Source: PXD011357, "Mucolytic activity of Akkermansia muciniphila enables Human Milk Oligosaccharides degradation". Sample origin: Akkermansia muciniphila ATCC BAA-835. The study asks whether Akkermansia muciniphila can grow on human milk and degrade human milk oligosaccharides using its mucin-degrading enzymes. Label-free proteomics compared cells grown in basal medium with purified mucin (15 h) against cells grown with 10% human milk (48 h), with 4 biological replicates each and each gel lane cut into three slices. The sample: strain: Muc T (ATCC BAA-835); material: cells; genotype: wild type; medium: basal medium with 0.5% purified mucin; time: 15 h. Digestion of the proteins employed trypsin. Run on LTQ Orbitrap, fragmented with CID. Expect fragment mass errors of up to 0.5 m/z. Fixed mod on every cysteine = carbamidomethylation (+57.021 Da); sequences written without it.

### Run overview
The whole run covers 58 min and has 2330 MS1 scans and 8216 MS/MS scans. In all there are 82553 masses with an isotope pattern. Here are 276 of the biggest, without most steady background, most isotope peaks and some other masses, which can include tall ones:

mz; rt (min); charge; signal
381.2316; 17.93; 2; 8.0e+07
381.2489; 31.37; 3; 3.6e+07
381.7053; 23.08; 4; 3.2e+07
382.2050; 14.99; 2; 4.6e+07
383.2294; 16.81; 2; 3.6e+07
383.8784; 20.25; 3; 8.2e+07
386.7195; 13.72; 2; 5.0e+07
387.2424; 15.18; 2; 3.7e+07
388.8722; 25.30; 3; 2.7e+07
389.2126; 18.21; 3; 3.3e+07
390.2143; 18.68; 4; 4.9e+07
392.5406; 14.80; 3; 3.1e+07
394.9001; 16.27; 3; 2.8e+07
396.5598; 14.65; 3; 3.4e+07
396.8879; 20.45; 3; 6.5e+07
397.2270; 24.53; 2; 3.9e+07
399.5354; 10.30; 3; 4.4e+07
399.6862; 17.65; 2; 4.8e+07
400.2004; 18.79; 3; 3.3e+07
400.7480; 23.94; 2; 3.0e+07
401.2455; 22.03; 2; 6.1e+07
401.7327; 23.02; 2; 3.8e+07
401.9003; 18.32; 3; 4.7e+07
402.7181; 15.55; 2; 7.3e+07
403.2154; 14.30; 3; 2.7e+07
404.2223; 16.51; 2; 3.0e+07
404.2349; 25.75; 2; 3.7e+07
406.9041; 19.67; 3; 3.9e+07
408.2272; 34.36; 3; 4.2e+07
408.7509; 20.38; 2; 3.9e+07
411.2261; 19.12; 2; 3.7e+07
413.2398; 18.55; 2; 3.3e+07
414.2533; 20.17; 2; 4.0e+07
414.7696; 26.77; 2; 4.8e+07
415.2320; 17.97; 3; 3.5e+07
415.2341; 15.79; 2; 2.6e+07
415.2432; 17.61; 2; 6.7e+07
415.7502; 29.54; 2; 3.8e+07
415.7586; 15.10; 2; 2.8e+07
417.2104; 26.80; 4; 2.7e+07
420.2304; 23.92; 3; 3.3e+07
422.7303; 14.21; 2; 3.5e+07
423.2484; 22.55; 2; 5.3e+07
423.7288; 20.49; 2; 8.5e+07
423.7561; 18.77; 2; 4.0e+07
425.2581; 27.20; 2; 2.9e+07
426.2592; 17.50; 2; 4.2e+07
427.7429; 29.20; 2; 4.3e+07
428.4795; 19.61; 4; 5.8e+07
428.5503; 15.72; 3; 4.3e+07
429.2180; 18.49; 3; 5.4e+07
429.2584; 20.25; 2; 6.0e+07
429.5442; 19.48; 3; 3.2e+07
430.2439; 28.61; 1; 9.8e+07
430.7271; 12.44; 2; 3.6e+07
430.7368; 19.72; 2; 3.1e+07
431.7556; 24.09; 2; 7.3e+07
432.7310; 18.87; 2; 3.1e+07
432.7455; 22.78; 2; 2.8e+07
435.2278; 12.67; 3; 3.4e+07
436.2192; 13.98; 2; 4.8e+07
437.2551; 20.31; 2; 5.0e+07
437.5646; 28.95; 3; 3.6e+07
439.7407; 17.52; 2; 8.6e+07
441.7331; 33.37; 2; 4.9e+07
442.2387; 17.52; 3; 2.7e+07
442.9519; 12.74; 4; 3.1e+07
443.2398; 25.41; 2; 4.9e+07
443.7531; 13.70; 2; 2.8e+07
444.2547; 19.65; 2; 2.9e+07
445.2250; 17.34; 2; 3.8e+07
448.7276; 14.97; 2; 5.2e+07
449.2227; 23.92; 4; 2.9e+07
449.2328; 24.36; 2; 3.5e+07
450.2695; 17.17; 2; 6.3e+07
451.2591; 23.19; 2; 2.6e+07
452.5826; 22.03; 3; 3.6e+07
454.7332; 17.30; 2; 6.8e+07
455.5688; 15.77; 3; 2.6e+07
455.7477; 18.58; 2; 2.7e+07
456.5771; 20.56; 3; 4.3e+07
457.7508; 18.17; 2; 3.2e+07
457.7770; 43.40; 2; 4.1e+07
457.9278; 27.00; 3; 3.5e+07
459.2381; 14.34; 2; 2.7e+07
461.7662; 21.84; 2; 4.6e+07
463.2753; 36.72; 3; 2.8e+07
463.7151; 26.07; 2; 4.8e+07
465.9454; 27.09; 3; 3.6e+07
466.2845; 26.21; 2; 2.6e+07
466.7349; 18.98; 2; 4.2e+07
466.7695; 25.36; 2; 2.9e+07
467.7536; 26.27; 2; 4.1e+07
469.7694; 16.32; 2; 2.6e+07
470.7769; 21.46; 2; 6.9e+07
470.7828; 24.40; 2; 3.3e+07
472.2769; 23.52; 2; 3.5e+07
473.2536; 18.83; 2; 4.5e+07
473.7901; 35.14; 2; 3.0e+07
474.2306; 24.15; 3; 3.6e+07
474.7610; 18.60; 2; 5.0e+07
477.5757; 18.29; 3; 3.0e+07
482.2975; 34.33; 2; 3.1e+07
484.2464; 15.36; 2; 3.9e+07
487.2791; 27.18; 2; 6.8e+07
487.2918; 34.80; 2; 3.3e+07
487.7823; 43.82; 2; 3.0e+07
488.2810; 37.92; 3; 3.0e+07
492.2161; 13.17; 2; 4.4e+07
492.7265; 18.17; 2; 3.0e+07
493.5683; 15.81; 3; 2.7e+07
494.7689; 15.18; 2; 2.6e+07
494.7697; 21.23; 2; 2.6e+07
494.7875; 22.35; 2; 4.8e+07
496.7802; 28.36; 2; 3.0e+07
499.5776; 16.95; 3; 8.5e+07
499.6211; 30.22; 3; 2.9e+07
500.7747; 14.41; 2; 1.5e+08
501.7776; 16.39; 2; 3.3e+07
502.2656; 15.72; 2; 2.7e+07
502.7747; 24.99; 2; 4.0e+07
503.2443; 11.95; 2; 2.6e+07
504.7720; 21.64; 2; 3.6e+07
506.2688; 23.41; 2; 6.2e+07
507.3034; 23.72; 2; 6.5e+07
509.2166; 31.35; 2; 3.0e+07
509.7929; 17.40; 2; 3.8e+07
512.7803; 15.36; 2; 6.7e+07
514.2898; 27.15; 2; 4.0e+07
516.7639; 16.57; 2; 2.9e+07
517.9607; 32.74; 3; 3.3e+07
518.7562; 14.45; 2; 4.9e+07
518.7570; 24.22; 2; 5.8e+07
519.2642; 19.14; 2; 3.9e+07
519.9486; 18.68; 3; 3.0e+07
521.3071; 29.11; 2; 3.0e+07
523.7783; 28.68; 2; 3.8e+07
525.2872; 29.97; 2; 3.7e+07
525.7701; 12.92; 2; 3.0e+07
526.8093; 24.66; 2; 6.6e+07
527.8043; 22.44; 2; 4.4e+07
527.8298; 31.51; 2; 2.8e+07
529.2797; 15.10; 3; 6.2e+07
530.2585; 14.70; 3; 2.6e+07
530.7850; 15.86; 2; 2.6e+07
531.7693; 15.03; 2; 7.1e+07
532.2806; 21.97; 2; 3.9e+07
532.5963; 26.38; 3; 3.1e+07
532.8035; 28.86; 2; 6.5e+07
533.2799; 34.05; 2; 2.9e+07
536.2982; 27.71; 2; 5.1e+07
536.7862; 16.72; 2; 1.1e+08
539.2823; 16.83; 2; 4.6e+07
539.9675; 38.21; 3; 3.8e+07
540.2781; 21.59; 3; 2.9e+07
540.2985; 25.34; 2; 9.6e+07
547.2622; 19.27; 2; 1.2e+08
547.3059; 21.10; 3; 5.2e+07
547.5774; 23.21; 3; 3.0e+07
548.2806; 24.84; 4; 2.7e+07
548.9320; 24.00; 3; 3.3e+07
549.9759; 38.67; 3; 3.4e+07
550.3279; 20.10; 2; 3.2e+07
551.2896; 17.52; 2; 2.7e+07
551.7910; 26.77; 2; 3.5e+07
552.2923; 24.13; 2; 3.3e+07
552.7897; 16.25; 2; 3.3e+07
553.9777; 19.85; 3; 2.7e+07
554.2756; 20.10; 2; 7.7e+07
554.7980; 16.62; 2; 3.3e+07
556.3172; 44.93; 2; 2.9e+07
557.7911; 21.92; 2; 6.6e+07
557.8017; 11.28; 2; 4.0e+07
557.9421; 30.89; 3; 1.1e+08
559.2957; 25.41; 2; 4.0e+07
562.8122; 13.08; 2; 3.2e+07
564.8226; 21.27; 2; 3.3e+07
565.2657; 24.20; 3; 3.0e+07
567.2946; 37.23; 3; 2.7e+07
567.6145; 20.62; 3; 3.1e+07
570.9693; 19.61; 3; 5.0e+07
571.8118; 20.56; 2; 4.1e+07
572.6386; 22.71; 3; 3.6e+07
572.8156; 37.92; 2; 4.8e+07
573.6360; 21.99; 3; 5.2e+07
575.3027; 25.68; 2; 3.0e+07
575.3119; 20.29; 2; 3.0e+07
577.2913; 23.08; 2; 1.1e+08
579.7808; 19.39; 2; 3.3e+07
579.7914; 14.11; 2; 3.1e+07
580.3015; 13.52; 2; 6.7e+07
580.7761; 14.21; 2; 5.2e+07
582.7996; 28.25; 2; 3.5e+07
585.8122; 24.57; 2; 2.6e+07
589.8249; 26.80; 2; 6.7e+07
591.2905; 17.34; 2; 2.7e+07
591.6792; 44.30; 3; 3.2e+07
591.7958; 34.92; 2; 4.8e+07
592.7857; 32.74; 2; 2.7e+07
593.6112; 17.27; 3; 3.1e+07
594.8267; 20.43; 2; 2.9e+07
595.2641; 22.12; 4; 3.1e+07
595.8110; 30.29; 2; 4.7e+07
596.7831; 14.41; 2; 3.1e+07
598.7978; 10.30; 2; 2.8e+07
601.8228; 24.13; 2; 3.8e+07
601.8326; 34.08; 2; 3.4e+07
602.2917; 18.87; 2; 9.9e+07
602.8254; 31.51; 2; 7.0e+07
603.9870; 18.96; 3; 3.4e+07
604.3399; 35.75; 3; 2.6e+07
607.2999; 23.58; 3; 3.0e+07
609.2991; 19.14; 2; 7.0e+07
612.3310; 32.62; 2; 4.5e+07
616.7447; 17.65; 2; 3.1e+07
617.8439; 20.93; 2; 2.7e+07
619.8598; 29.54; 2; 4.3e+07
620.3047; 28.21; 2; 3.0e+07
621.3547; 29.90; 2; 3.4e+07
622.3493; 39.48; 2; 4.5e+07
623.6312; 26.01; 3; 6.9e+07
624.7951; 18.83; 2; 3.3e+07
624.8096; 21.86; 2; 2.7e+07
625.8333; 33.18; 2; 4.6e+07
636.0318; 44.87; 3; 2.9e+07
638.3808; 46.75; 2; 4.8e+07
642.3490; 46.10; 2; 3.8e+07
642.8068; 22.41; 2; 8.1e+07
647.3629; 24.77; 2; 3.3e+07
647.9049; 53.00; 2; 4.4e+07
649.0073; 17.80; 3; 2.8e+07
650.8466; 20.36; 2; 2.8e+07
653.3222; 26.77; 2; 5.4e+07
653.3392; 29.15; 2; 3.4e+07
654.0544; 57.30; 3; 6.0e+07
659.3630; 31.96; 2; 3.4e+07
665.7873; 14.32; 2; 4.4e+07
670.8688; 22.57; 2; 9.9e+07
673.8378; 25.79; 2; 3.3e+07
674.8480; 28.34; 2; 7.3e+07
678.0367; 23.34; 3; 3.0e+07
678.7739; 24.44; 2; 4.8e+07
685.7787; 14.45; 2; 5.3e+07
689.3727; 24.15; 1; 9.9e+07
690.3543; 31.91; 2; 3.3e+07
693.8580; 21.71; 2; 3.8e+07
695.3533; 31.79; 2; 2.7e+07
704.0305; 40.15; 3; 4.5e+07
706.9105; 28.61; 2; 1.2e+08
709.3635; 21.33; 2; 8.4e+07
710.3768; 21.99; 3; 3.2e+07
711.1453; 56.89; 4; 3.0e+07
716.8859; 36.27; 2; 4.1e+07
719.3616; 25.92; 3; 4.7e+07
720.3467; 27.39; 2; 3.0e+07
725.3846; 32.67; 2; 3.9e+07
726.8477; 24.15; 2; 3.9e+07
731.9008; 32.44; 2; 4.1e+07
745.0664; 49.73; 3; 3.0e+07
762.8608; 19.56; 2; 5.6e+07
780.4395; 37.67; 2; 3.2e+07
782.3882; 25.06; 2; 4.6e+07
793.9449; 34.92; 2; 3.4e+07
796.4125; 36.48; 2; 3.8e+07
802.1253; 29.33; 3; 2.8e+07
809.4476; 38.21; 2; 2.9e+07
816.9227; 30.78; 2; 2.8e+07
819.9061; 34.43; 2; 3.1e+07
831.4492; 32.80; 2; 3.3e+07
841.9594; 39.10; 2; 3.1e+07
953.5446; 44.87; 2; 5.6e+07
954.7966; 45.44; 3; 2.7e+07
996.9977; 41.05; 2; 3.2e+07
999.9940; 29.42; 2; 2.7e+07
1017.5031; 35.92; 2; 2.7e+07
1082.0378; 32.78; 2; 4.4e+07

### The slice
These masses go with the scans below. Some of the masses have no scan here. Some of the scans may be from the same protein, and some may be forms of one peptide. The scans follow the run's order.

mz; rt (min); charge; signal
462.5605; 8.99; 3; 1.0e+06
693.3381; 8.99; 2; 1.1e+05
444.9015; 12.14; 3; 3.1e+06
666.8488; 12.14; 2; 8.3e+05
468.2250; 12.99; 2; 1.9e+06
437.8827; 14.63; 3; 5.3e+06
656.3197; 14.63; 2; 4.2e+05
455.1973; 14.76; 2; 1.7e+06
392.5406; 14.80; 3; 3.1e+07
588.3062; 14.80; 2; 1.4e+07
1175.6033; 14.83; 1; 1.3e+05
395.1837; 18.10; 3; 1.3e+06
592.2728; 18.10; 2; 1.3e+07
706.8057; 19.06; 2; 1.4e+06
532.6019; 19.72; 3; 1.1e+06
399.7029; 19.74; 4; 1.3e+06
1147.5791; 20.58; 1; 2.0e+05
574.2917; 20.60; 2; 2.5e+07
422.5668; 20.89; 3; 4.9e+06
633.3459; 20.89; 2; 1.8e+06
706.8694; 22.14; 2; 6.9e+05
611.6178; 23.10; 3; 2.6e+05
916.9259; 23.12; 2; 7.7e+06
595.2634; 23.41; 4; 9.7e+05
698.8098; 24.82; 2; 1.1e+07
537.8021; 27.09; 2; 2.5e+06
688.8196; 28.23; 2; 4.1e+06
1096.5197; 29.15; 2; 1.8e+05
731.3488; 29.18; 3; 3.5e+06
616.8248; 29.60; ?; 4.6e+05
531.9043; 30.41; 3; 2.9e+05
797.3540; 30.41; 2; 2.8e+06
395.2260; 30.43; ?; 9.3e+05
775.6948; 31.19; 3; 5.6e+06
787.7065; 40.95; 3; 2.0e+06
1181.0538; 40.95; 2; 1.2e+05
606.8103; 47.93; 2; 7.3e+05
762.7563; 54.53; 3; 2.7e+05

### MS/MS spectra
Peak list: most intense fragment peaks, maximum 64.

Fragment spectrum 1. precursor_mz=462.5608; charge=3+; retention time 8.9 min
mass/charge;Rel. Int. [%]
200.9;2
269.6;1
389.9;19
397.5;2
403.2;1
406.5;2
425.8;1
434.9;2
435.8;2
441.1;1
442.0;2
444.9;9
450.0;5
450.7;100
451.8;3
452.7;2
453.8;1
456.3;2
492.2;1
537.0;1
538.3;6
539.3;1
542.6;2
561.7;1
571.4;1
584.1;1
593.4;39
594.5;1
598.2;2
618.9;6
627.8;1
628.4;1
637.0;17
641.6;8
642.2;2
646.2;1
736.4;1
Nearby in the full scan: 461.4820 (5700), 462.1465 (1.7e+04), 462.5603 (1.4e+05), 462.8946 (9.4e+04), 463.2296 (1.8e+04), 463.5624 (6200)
First choice: LSTTDQTTPEHR, 99%
Annotated peaks: [(200.9, "b_2"), (389.9, "y_10-H2O+++"), (542.6, "y_9++"), (593.4, "y_10++"), (637.0, "y_11++")]

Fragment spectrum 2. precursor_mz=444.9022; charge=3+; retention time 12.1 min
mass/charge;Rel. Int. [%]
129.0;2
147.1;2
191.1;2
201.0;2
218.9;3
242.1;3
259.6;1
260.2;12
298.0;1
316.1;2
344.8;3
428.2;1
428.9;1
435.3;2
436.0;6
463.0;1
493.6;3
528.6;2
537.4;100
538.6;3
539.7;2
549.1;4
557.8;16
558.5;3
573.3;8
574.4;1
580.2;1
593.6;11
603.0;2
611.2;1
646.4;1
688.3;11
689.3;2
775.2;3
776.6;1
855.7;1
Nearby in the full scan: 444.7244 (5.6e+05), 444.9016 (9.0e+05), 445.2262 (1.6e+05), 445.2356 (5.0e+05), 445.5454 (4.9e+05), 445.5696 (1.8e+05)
First choice: FAEDKNRPDLK, 99%
Annotated peaks: [(218.9, "b_2"), (242.1, "y_2-H2O"), (260.2, "y_2"), (436.0, "y_7++"), (493.6, "y_8++"), (537.4, "b_9++"), (557.8, "y_9++"), (573.3, "b_5-H2O"), (574.4, "b_5-H2O 13C"), (593.6, "y_10++ or b_10++"), (688.3, "b_6-NH3"), (689.3, "b_6-NH3 13C")]

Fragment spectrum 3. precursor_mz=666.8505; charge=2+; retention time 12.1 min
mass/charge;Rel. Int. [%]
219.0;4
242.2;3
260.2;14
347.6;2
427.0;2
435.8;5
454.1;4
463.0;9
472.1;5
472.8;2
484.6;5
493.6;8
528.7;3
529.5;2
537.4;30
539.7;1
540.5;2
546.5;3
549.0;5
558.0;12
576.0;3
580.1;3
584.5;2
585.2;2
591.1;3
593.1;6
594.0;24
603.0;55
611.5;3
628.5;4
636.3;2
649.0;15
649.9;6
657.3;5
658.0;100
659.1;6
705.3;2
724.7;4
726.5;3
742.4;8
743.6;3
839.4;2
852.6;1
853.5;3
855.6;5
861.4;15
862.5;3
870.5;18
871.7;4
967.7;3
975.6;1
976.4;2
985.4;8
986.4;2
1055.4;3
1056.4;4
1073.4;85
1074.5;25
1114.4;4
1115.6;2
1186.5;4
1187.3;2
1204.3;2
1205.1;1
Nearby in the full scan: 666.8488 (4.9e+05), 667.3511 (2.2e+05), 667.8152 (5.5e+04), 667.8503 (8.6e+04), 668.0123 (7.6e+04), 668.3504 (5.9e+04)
Same neutral mass as scan 2, in a different charge state and at about the same time. Recurring here: that scan's b_2, b_9++, y_2, y_7++, y_8++ and y_9++.
First choice: FAEDKNRPDLK, 99%
Annotated peaks: [(219.0, "b_2"), (242.2, "y_2-H2O"), (260.2, "y_2"), (435.8, "y_7++"), (463.0, "b_4"), (472.1, "y_4"), (493.6, "y_8++"), (537.4, "b_9++"), (558.0, "y_9++"), (591.1, "b_5"), (628.5, "y_5"), (658.0, "p-H2O++"), (705.3, "b_6"), (742.4, "y_6"), (743.6, "y_6 13C"), (853.5, "y_7-NH3"), (861.4, "b_7"), (862.5, "b_7 13C"), (870.5, "y_7"), (871.7, "y_7 13C"), (985.4, "y_8"), (986.4, "y_8 13C"), (1055.4, "b_9-H2O"), (1056.4, "b_9-NH3"), (1073.4, "b_9"), (1074.5, "b_9 13C"), (1114.4, "y_9"), (1186.5, "b_10"), (1187.3, "b_10 13C")]

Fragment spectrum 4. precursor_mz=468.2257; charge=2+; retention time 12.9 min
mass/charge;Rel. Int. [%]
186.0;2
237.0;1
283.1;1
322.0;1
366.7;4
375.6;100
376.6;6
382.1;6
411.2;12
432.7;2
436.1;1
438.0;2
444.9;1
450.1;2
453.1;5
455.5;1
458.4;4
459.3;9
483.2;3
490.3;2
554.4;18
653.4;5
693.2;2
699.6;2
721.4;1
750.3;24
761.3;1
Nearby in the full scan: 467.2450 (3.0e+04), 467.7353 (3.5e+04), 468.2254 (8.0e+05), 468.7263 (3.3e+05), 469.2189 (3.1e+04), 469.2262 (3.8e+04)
First choice: GGAPVTMM(+15.99)R, 80%; else GGAPVTM(+15.99)MR, 15%
Positional isomers that this scan does not fully resolve.
Annotated peaks, taking the likeliest candidate: [(366.7, "y_6-H2O++"), (375.6, "y_6++"), (382.1, "b_5"), (411.2, "y_7++"), (453.1, "y_3"), (459.3, "p-H2O++"), (483.2, "b_6"), (554.4, "y_4"), (653.4, "y_5"), (750.3, "y_6"), (761.3, "b_8")]

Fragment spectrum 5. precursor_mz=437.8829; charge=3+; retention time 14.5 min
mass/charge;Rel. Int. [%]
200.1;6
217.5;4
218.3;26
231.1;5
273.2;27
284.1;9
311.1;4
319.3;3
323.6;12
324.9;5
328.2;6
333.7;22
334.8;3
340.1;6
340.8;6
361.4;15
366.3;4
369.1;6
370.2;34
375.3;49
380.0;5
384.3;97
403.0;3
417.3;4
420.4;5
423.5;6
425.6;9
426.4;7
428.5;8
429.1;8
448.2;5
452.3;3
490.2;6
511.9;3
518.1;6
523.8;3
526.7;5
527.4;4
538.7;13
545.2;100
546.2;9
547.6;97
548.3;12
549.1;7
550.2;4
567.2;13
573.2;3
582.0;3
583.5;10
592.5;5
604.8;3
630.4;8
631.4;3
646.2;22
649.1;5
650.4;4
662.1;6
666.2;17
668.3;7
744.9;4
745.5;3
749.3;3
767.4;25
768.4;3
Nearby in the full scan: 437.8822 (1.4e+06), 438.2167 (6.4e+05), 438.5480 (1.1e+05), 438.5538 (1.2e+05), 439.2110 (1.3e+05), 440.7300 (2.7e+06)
First choice: KHWDVTPDDAK, 99%
Annotated peaks: [(218.3, "y_2"), (273.2, "y_5++"), (284.1, "b_4++"), (323.6, "y_6++"), (333.7, "b_5++"), (375.3, "b_6-H2O++"), (384.3, "b_6++"), (448.2, "y_4"), (452.3, "b_3"), (538.7, "b_9-H2O++"), (545.2, "y_5"), (546.2, "y_5 13C"), (547.6, "b_9++"), (567.2, "b_4"), (583.5, "b_10++ or y_10-H2O++"), (646.2, "y_6"), (666.2, "b_5"), (767.4, "b_6"), (768.4, "b_6 13C")]

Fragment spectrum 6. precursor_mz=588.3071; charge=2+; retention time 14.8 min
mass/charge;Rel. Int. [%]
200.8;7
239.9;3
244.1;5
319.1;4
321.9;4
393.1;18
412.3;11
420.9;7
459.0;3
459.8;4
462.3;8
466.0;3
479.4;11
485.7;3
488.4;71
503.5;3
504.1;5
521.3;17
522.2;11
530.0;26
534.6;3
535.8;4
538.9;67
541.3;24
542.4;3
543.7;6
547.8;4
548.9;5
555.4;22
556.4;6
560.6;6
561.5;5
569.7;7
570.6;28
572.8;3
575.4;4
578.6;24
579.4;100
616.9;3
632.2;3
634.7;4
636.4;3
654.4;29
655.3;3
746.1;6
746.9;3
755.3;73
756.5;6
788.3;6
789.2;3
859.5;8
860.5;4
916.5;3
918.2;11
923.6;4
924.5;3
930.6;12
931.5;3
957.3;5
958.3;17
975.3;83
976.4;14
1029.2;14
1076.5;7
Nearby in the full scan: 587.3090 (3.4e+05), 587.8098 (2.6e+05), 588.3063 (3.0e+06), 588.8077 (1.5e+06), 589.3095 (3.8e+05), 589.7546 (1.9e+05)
First choice: VTGYTLEGHAK, 99%
Annotated peaks: [(239.9, "b_3-H2O"), (393.1, "a_4"), (412.3, "y_4"), (459.8, "y_8++"), (479.4, "y_9-H2O++ or b_9++"), (488.4, "y_9++"), (504.1, "b_5-H2O"), (530.0, "y_10-H2O++"), (538.9, "y_10++"), (541.3, "y_5"), (542.4, "y_5 13C"), (579.4, "p-H2O++"), (636.4, "y_6-H2O"), (654.4, "y_6"), (655.3, "y_6 13C"), (755.3, "y_7"), (756.5, "y_7 13C"), (918.2, "y_8"), (958.3, "b_9"), (975.3, "y_9"), (976.4, "y_9 13C"), (1029.2, "b_10"), (1076.5, "y_10")]

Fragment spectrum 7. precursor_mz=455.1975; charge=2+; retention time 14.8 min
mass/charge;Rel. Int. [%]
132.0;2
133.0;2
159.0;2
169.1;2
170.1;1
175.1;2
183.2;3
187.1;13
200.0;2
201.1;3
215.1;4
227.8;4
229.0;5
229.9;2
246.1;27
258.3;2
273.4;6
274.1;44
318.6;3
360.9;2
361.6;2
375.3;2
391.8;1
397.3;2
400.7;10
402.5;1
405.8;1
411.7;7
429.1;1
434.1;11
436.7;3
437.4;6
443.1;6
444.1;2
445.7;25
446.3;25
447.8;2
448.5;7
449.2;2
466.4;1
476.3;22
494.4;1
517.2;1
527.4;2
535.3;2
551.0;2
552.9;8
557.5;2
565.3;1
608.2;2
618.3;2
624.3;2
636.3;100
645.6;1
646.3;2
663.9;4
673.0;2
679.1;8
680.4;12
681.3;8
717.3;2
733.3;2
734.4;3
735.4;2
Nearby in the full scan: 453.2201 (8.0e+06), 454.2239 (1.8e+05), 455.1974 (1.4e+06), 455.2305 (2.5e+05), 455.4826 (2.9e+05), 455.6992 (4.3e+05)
First choice: SWCTEAR, 99%
Annotated peaks: [(229.0, "y_2-NH3"), (246.1, "y_2 or a_2"), (274.1, "b_2"), (318.6, "y_5++"), (375.3, "y_3"), (411.7, "y_6++"), (434.1, "b_3"), (446.3, "p-H2O++"), (476.3, "y_4"), (618.3, "y_5-H2O"), (636.3, "y_5")]

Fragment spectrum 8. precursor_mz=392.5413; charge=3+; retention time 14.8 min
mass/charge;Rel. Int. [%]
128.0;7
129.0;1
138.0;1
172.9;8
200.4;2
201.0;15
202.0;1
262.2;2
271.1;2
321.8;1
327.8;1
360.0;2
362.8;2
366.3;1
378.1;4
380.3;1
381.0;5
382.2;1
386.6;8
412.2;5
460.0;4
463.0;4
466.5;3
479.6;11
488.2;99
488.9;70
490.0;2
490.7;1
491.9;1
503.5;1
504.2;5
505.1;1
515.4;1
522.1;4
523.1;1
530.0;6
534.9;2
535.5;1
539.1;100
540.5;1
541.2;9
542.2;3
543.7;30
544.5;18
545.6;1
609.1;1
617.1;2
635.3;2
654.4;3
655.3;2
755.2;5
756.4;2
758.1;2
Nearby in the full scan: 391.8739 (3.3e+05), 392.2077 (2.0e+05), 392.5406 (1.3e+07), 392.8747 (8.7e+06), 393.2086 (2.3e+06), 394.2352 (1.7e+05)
The same neutral mass as scan 6, in a different charge state and at about the same time. Shared peaks include that scan's y_4, y_5, y_6, y_7, y_8++, y_9++ and y_10++.
First choice: VTGYTLEGHAK, 99%
Annotated peaks: [(172.9, "a_2"), (201.0, "b_2"), (378.1, "y_7++"), (386.6, "p-H2O+++"), (412.2, "y_4"), (460.0, "y_8++"), (488.2, "y_9++"), (504.2, "b_5-H2O"), (505.1, "b_5-H2O 13C"), (522.1, "b_5"), (523.1, "b_5 13C"), (539.1, "y_10++"), (541.2, "y_5"), (542.2, "y_5 13C"), (654.4, "y_6"), (755.2, "y_7"), (756.4, "y_7 13C")]

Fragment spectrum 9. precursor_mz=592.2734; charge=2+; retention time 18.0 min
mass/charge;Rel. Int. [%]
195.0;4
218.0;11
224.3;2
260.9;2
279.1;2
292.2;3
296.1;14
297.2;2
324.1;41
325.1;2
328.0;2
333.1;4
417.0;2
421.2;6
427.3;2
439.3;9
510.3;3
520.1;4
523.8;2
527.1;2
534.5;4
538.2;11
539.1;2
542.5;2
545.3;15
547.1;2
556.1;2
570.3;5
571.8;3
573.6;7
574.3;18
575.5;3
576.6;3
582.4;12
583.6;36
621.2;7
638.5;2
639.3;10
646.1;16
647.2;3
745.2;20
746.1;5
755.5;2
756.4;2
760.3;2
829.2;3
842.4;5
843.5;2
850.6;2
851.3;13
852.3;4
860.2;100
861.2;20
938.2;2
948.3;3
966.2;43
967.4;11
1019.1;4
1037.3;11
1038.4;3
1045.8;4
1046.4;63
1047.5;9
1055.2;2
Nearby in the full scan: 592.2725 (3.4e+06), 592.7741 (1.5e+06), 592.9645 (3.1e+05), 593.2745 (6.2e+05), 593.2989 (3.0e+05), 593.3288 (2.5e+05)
Against scan 5, this peptide measures about 128.09 Da lighter. Recurring here: that scan's y_2, y_5 and y_6. Moved by the same mass: scan 5's b_3 to 324.1 (b_2 here), b_4 to 439.3 (b_3 here), b_5 to 538.2 (b_4 here), b_6 to 639.3 (b_5 here).
First choice: HWDVTPDDAK, 99%
Annotated peaks: [(218.0, "y_2"), (296.1, "a_2"), (324.1, "b_2"), (333.1, "y_3"), (421.2, "b_3-H2O"), (439.3, "b_3"), (520.1, "b_4-H2O"), (523.8, "y_9++"), (527.1, "y_5-H2O"), (538.2, "b_4"), (539.1, "b_4 13C"), (545.3, "y_5"), (583.6, "p-H2O++"), (621.2, "b_5-H2O"), (639.3, "b_5"), (646.1, "y_6"), (647.2, "y_6 13C"), (745.2, "y_7"), (746.1, "y_7 13C"), (842.4, "y_8-H2O"), (843.5, "y_8-H2O 13C"), (851.3, "b_7"), (852.3, "b_7 13C"), (860.2, "y_8"), (861.2, "y_8 13C"), (948.3, "b_8-H2O"), (966.2, "b_8"), (967.4, "b_8 13C"), (1037.3, "b_9"), (1038.4, "b_9 13C"), (1046.4, "y_9"), (1047.5, "y_9 13C")]

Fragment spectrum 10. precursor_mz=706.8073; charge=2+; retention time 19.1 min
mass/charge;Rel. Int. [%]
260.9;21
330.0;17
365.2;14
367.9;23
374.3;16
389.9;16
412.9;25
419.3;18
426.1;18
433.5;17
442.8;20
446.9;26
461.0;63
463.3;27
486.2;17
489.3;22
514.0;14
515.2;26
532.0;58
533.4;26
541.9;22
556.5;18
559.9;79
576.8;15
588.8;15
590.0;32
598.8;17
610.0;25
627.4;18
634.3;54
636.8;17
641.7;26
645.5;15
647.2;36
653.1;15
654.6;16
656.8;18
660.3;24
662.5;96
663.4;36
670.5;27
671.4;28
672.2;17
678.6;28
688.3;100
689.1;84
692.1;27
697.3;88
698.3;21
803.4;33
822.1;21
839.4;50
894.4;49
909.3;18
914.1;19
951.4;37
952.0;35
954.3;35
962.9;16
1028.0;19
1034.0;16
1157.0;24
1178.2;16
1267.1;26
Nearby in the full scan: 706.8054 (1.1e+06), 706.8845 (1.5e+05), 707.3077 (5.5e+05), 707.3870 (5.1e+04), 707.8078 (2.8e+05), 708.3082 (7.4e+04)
First choice: ESLEDQTM(+15.99)NMAK, 60%; else ESLEDQTMNM(+15.99)AK, 35%
Positional isomers that this scan does not fully resolve.
Annotated peaks, taking the likeliest candidate: [(330.0, "b_3"), (463.3, "y_4"), (598.8, "y_10++"), (803.4, "b_7"), (839.4, "y_7"), (954.3, "y_8")]

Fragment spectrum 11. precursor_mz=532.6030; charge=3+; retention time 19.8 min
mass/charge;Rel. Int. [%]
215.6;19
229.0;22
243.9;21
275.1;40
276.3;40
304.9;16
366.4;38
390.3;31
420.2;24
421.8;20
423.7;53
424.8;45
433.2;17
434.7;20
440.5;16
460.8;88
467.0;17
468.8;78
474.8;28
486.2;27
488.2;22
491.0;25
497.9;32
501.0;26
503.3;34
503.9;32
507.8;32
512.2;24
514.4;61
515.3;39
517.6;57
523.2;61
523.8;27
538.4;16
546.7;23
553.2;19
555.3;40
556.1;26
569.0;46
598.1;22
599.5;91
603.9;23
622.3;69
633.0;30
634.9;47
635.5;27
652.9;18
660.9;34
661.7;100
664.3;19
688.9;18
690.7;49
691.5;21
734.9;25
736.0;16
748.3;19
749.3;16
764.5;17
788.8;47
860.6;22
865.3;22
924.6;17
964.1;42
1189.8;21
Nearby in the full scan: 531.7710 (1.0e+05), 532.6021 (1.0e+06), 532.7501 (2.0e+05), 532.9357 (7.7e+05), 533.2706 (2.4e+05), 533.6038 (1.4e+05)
First choice: TDDRFTEVEIDKK, 99%
Annotated peaks: [(275.1, "y_2"), (366.4, "y_6++"), (390.3, "y_3"), (433.2, "b_7++"), (488.2, "b_4"), (503.3, "y_4"), (555.3, "y_9++"), (603.9, "b_10++"), (633.0, "y_10++"), (661.7, "b_11++"), (690.7, "y_11++"), (748.3, "y_12++"), (865.3, "b_7"), (964.1, "b_8")]

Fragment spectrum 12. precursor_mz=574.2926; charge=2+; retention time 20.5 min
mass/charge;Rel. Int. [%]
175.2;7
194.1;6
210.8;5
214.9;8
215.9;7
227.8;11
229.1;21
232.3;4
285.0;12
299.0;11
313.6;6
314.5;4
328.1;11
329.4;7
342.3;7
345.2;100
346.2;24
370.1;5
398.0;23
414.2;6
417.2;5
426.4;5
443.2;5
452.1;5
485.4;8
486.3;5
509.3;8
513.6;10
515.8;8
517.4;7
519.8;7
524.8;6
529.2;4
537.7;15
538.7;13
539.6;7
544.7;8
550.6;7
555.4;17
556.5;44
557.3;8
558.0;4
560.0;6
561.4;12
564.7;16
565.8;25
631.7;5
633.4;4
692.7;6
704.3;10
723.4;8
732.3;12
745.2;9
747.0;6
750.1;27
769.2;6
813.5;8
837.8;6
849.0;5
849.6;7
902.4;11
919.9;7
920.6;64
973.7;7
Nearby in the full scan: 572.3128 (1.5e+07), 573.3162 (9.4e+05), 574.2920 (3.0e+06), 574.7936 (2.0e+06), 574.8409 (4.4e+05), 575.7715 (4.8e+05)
First choice: VQAVDMTEVR, 99%
Annotated peaks: [(227.8, "b_2"), (299.0, "b_3"), (370.1, "a_4"), (398.0, "b_4"), (732.3, "y_6-H2O"), (745.2, "b_7"), (750.1, "y_6")]

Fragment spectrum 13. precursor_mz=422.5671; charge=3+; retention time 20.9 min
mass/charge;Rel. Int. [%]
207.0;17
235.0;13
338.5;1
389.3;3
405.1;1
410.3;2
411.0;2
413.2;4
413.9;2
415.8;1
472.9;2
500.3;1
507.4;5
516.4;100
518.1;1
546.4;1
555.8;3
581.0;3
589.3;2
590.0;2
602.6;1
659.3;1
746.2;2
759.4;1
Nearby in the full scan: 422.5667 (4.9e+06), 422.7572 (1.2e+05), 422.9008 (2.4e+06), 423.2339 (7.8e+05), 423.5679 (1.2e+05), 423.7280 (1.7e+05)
First choice: SFSNAGLSIGGKK, 99%
Annotated peaks: [(207.0, "a_2"), (235.0, "b_2 or y_7+++"), (389.3, "y_4"), (472.9, "y_10++"), (516.4, "y_11++"), (581.0, "y_12-H2O++"), (589.3, "y_6"), (590.0, "y_12++"), (759.4, "y_8")]

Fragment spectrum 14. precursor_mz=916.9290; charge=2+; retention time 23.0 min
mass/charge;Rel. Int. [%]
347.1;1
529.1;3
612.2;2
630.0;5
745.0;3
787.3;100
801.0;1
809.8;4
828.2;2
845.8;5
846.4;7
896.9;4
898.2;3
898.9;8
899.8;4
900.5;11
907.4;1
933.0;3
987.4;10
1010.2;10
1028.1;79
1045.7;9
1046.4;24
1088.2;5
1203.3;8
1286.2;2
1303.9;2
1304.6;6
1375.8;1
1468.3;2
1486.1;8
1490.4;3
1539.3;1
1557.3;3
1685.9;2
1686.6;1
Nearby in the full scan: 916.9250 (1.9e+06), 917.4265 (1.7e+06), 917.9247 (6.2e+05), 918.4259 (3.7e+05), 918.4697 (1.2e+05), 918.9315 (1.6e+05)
First choice: DVQDATDTSIPEDVAEK, 99%
Annotated peaks: [(347.1, "y_3"), (529.1, "b_5"), (630.0, "b_6"), (745.0, "b_7"), (787.3, "y_7"), (809.8, "y_15++"), (828.2, "b_8-H2O"), (900.5, "y_8"), (933.0, "b_9"), (987.4, "y_9"), (1028.1, "b_10-H2O"), (1046.4, "b_10"), (1088.2, "y_10"), (1203.3, "y_11"), (1304.6, "y_12"), (1468.3, "b_14-H2O"), (1490.4, "y_14"), (1557.3, "b_15"), (1686.6, "b_16")]

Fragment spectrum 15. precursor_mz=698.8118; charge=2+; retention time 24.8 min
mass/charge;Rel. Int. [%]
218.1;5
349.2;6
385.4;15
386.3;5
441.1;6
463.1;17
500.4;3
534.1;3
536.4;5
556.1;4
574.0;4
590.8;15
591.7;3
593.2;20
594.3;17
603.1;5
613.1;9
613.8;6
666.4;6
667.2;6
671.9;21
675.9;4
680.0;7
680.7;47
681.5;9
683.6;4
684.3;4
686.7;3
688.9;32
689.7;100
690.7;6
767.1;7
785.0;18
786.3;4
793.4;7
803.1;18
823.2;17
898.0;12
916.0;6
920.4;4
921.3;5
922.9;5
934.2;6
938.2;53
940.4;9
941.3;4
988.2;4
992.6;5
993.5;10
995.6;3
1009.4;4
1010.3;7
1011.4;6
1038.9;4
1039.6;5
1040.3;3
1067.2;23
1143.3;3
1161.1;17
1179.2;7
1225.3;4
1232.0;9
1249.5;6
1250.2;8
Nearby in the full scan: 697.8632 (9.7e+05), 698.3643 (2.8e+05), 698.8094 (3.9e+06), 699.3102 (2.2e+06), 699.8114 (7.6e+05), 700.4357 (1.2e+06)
First choice: ESLEDQTMNMAK, 99%
Annotated peaks: [(441.1, "b_4-H2O"), (463.1, "y_4"), (534.1, "y_9++"), (556.1, "b_5-H2O"), (574.0, "b_5"), (590.8, "y_10++"), (689.7, "p-H2O++"), (785.0, "b_7-H2O"), (803.1, "b_7"), (823.2, "y_7"), (921.3, "y_8-NH3"), (934.2, "b_8"), (938.2, "y_8"), (1067.2, "y_9"), (1179.2, "b_10"), (1250.2, "b_11")]

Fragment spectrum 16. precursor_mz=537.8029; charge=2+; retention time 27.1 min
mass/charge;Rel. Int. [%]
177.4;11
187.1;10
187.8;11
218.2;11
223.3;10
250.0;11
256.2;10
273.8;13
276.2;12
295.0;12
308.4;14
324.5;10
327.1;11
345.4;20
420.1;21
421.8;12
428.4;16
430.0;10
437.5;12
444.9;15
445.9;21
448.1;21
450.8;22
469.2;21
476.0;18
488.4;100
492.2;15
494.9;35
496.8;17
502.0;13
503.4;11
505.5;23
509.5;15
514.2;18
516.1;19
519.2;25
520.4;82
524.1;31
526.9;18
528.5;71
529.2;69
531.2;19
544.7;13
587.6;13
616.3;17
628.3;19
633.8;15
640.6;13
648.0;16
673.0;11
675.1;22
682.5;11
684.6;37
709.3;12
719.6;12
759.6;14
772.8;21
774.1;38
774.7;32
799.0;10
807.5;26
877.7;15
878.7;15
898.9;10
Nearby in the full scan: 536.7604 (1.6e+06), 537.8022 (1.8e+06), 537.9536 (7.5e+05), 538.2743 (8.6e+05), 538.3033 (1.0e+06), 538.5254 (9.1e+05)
First choice: VPASSLLMTR, 98%
Annotated peaks: [(276.2, "y_2"), (327.1, "a_4"), (488.4, "y_9++"), (520.4, "y_4"), (528.5, "p-H2O++"), (807.5, "y_7")]

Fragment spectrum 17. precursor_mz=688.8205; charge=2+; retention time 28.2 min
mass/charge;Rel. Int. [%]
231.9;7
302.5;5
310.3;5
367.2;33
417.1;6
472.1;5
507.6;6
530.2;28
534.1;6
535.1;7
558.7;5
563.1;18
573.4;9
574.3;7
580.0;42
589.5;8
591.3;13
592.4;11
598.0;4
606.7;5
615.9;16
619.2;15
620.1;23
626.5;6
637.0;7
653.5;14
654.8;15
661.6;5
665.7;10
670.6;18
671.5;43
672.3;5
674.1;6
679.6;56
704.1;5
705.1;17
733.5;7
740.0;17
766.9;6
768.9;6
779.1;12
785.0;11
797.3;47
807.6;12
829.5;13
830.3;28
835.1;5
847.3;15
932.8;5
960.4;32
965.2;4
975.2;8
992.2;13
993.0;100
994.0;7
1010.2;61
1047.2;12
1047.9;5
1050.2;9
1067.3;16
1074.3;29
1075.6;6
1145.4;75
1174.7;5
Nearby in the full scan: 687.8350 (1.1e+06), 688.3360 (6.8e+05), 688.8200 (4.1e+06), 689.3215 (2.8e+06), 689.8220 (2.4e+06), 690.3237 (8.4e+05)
First choice: ACANYGPLYGKY, 99%
Annotated peaks: [(231.9, "b_2"), (367.2, "y_3"), (417.1, "b_4"), (530.2, "y_4"), (563.1, "b_5-NH3"), (573.4, "y_10++"), (580.0, "b_5"), (620.1, "b_6-NH3"), (637.0, "b_6"), (653.5, "y_11++"), (679.6, "p-H2O++"), (740.0, "y_6"), (797.3, "y_7"), (830.3, "b_8-NH3"), (847.3, "b_8"), (960.4, "y_8"), (992.2, "b_9-H2O"), (1010.2, "b_9"), (1050.2, "b_10-NH3"), (1067.3, "b_10"), (1074.3, "y_9"), (1145.4, "y_10")]

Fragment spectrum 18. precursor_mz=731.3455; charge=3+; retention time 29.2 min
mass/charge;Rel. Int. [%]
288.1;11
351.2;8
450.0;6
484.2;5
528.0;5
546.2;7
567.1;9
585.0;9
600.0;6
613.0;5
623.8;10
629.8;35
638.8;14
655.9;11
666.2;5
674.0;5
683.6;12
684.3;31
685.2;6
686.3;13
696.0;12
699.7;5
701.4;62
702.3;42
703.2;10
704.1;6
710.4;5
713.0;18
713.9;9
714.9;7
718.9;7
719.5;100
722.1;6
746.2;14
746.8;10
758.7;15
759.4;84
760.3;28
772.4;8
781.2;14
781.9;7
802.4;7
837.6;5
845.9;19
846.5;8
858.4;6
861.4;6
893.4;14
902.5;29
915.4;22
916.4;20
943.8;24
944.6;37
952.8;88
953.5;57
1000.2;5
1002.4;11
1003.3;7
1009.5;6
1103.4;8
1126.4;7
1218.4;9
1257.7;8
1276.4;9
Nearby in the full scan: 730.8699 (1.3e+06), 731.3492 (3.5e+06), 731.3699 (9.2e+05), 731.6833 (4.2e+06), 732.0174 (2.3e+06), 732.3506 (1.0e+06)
First choice: TWTLEDCKLENTPSDQVR, 90%
Annotated peaks: [(288.1, "b_2"), (351.2, "y_6++"), (484.2, "b_4-H2O"), (629.8, "b_10-H2O++ or y_16-H2O+++"), (638.8, "b_10++"), (684.3, "y_6-NH3"), (685.2, "y_6-NH3 13C"), (696.0, "b_11++"), (701.4, "y_6"), (746.8, "b_12++"), (772.4, "y_13-H2O++"), (781.2, "y_13++"), (802.4, "y_7"), (845.9, "y_14++"), (893.4, "y_15-H2O++"), (902.5, "y_15++"), (952.8, "y_16++"), (1009.5, "b_17++"), (1276.4, "b_10")]

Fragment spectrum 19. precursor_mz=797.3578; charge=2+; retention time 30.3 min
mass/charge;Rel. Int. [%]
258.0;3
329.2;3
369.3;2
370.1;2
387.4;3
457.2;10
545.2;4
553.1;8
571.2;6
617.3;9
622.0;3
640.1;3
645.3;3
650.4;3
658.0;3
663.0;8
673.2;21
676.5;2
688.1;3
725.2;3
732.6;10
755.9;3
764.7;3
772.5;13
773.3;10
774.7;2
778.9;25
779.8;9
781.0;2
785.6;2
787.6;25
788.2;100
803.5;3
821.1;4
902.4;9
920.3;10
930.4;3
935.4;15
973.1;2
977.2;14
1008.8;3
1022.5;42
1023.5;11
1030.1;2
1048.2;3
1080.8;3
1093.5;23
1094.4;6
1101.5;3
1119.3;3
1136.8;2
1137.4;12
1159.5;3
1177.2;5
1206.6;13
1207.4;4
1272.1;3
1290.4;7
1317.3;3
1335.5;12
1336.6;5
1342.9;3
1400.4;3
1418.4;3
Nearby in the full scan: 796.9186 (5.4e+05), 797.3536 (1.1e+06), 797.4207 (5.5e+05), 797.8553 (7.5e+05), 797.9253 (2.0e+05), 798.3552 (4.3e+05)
First choice: TMMEQAVWCPANR, 98%
Annotated peaks: [(457.2, "y_4"), (617.3, "y_5"), (788.2, "p-H2O++"), (803.5, "y_6"), (902.4, "y_7"), (1101.5, "y_9"), (1137.4, "b_9")]

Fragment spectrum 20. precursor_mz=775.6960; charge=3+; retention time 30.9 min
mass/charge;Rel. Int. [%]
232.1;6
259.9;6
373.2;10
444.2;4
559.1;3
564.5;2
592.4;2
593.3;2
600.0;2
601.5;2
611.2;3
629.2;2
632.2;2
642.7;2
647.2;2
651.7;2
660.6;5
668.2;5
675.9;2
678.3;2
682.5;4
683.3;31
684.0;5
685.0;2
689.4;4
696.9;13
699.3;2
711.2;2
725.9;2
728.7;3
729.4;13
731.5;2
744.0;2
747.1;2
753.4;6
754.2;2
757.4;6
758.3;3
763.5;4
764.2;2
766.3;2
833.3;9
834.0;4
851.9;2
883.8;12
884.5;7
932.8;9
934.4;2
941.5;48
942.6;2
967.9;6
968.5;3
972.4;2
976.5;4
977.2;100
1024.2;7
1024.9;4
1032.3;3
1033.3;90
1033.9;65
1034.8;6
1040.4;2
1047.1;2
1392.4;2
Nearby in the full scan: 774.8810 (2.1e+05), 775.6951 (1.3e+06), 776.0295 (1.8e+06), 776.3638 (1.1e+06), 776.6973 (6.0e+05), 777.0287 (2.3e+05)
First choice: CVIADTCIGGPAEAAACADKFK, 90%
Annotated peaks: [(232.1, "a_2"), (373.2, "b_3"), (444.2, "b_4"), (559.1, "b_5"), (668.2, "y_13++"), (696.9, "y_14++"), (753.4, "y_15++"), (833.3, "y_16++"), (883.8, "y_17++"), (932.8, "y_18-H2O++ or y_18-NH3++"), (941.5, "y_18++"), (967.9, "y_19-H2O++"), (977.2, "y_19++"), (1033.3, "y_20++"), (1392.4, "y_14")]

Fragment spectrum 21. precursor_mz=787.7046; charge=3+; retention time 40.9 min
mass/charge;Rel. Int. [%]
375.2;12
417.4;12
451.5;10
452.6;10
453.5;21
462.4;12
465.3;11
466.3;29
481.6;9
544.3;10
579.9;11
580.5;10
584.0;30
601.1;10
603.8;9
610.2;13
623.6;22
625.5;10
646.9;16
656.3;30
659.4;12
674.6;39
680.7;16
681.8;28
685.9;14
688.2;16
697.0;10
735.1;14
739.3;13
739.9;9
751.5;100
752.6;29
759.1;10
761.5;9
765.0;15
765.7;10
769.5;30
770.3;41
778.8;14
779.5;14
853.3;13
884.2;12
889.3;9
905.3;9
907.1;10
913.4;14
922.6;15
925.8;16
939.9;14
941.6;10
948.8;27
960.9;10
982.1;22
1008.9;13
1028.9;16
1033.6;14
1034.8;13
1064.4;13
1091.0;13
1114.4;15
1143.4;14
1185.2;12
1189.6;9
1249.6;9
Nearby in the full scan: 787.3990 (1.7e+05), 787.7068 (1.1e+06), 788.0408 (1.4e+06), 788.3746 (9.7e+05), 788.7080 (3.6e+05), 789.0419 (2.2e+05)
First choice: DGIIHLINSGSAALDGCMACTGK, 90%
Annotated peaks: [(465.3, "y_4"), (625.5, "b_13++"), (681.8, "b_14++"), (884.2, "y_8"), (913.4, "y_18++ or b_18++"), (982.1, "y_19++"), (1249.6, "b_13")]

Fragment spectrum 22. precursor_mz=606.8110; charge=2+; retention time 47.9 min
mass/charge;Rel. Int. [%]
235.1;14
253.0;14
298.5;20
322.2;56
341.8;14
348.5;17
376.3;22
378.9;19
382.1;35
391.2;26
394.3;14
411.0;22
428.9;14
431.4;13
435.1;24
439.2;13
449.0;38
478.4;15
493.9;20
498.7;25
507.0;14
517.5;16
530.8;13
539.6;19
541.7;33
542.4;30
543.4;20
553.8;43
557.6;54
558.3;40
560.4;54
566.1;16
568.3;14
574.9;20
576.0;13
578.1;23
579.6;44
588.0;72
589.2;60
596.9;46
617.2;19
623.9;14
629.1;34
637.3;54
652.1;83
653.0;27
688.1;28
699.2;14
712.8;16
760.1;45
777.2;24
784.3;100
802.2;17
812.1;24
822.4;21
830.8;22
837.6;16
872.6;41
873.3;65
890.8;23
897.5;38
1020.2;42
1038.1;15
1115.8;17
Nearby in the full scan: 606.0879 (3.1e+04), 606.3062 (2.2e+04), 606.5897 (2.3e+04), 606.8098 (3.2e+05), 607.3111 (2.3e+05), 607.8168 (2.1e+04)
First choice: ESVLM(+15.99)AMIFR, 99%
Annotated peaks: [(322.2, "y_2"), (435.1, "y_3"), (542.4, "y_9++"), (558.3, "b_5-H2O"), (566.1, "y_4"), (637.3, "y_5"), (784.3, "y_6"), (897.5, "y_7")]

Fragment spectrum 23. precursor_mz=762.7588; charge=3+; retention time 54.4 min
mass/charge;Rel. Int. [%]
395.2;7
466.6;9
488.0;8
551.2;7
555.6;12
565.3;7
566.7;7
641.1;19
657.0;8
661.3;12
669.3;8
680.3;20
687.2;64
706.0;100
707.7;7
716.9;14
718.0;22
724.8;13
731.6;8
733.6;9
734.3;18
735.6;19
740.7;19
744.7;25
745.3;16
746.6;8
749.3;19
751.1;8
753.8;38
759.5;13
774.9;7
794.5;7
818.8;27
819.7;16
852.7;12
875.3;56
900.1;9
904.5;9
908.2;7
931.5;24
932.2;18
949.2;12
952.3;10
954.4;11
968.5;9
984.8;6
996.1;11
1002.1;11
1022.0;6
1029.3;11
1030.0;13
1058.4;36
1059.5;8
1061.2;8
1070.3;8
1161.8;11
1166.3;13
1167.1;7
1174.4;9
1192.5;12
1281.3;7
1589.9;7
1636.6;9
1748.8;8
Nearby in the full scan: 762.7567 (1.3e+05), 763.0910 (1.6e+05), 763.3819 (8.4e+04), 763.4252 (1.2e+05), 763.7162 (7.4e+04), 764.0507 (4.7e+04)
First choice: GLGPVLIVAEGWSVDLPAEVHK, 99%
Annotated peaks: [(565.3, "y_5-H2O"), (641.1, "y_11++"), (669.3, "y_12++"), (680.3, "y_6"), (687.2, "y_19+++"), (706.0, "y_20+++"), (724.8, "y_13-H2O++"), (734.3, "y_13++"), (749.3, "b_8"), (818.8, "y_15++"), (852.7, "b_17++"), (875.3, "y_16++"), (908.2, "y_8"), (931.5, "b_10-H2O"), (932.2, "y_17++"), (952.3, "b_19++"), (1002.1, "b_20++"), (1030.0, "y_19++"), (1058.4, "y_20++"), (1070.3, "b_21++"), (1192.5, "b_12"), (1636.6, "y_15")]

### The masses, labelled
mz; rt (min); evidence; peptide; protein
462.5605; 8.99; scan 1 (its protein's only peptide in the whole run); LSTTDQTTPEHR; ATP:guanido phosphotransferase (B2ULB5) (rests on one peptide)
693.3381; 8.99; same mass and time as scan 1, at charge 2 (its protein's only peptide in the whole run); LSTTDQTTPEHR; ATP:guanido phosphotransferase (B2ULB5) (rests on one peptide)
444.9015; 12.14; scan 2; FAEDKNRPDLK; fucI
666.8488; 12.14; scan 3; FAEDKNRPDLK; fucI
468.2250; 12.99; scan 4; GGAPVTMM(+15.99)R (site uncertain); fucI
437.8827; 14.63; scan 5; KHWDVTPDDAK; fucI
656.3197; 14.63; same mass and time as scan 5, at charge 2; KHWDVTPDDAK; fucI
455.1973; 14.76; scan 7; SWCTEAR; glaB
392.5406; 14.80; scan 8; VTGYTLEGHAK; fucI
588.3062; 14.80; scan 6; VTGYTLEGHAK; fucI
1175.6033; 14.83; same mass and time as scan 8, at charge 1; VTGYTLEGHAK; fucI
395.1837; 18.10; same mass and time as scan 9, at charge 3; HWDVTPDDAK; fucI
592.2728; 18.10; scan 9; HWDVTPDDAK; fucI
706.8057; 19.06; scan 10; ESLEDQTM(+15.99)NMAK (site uncertain); fucI
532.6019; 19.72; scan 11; TDDRFTEVEIDKK; glaB
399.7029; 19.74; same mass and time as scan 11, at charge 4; TDDRFTEVEIDKK; glaB
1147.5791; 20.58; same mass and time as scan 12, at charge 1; VQAVDMTEVR; fucI
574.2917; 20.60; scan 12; VQAVDMTEVR; fucI
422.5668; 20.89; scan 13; SFSNAGLSIGGKK; glaB
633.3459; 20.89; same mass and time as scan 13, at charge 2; SFSNAGLSIGGKK; glaB
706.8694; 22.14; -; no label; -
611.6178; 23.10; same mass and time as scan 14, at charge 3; DVQDATDTSIPEDVAEK; fucI
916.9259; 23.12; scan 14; DVQDATDTSIPEDVAEK; fucI
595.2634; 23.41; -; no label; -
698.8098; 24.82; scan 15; ESLEDQTMNMAK; fucI
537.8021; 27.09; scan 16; VPASSLLMTR; glaB
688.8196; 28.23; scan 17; ACANYGPLYGKY; fucI
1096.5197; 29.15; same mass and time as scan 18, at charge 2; TWTLEDCKLENTPSDQVR; glaB
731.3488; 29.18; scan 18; TWTLEDCKLENTPSDQVR; glaB
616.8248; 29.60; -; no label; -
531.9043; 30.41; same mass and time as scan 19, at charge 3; TMMEQAVWCPANR; fucI
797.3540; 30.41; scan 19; TMMEQAVWCPANR; fucI
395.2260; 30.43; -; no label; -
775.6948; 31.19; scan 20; CVIADTCIGGPAEAAACADKFK; fucI
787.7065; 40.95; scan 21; DGIIHLINSGSAALDGCMACTGK; fucI
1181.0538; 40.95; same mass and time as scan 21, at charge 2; DGIIHLINSGSAALDGCMACTGK; fucI
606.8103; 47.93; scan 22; ESVLM(+15.99)AMIFR; fucI
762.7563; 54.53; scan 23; GLGPVLIVAEGWSVDLPAEVHK; fucI

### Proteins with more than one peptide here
- Scans 2, 3, 4, 5, 6, 8, 9, 10, 12, 14, 15, 17, 19, 20, 21, 22 and 23: 14 peptides of L-fucose isomerase (fucI, B2UN39). These scans cover residues 23-34, 54-75, 141-157, 204-213, 239-249, 261-270, 373-406, 414-437, 453-461, 467-488 and 581-592 of its 592 residues.
- Scans 7, 11, 13, 16 and 18: 5 peptides of Alpha-1,3-galactosidase B (glaB, B2UNU8). These scans cover residues 71-80, 91-103, 333-339, 343-355 and 774-791 of its 794 residues.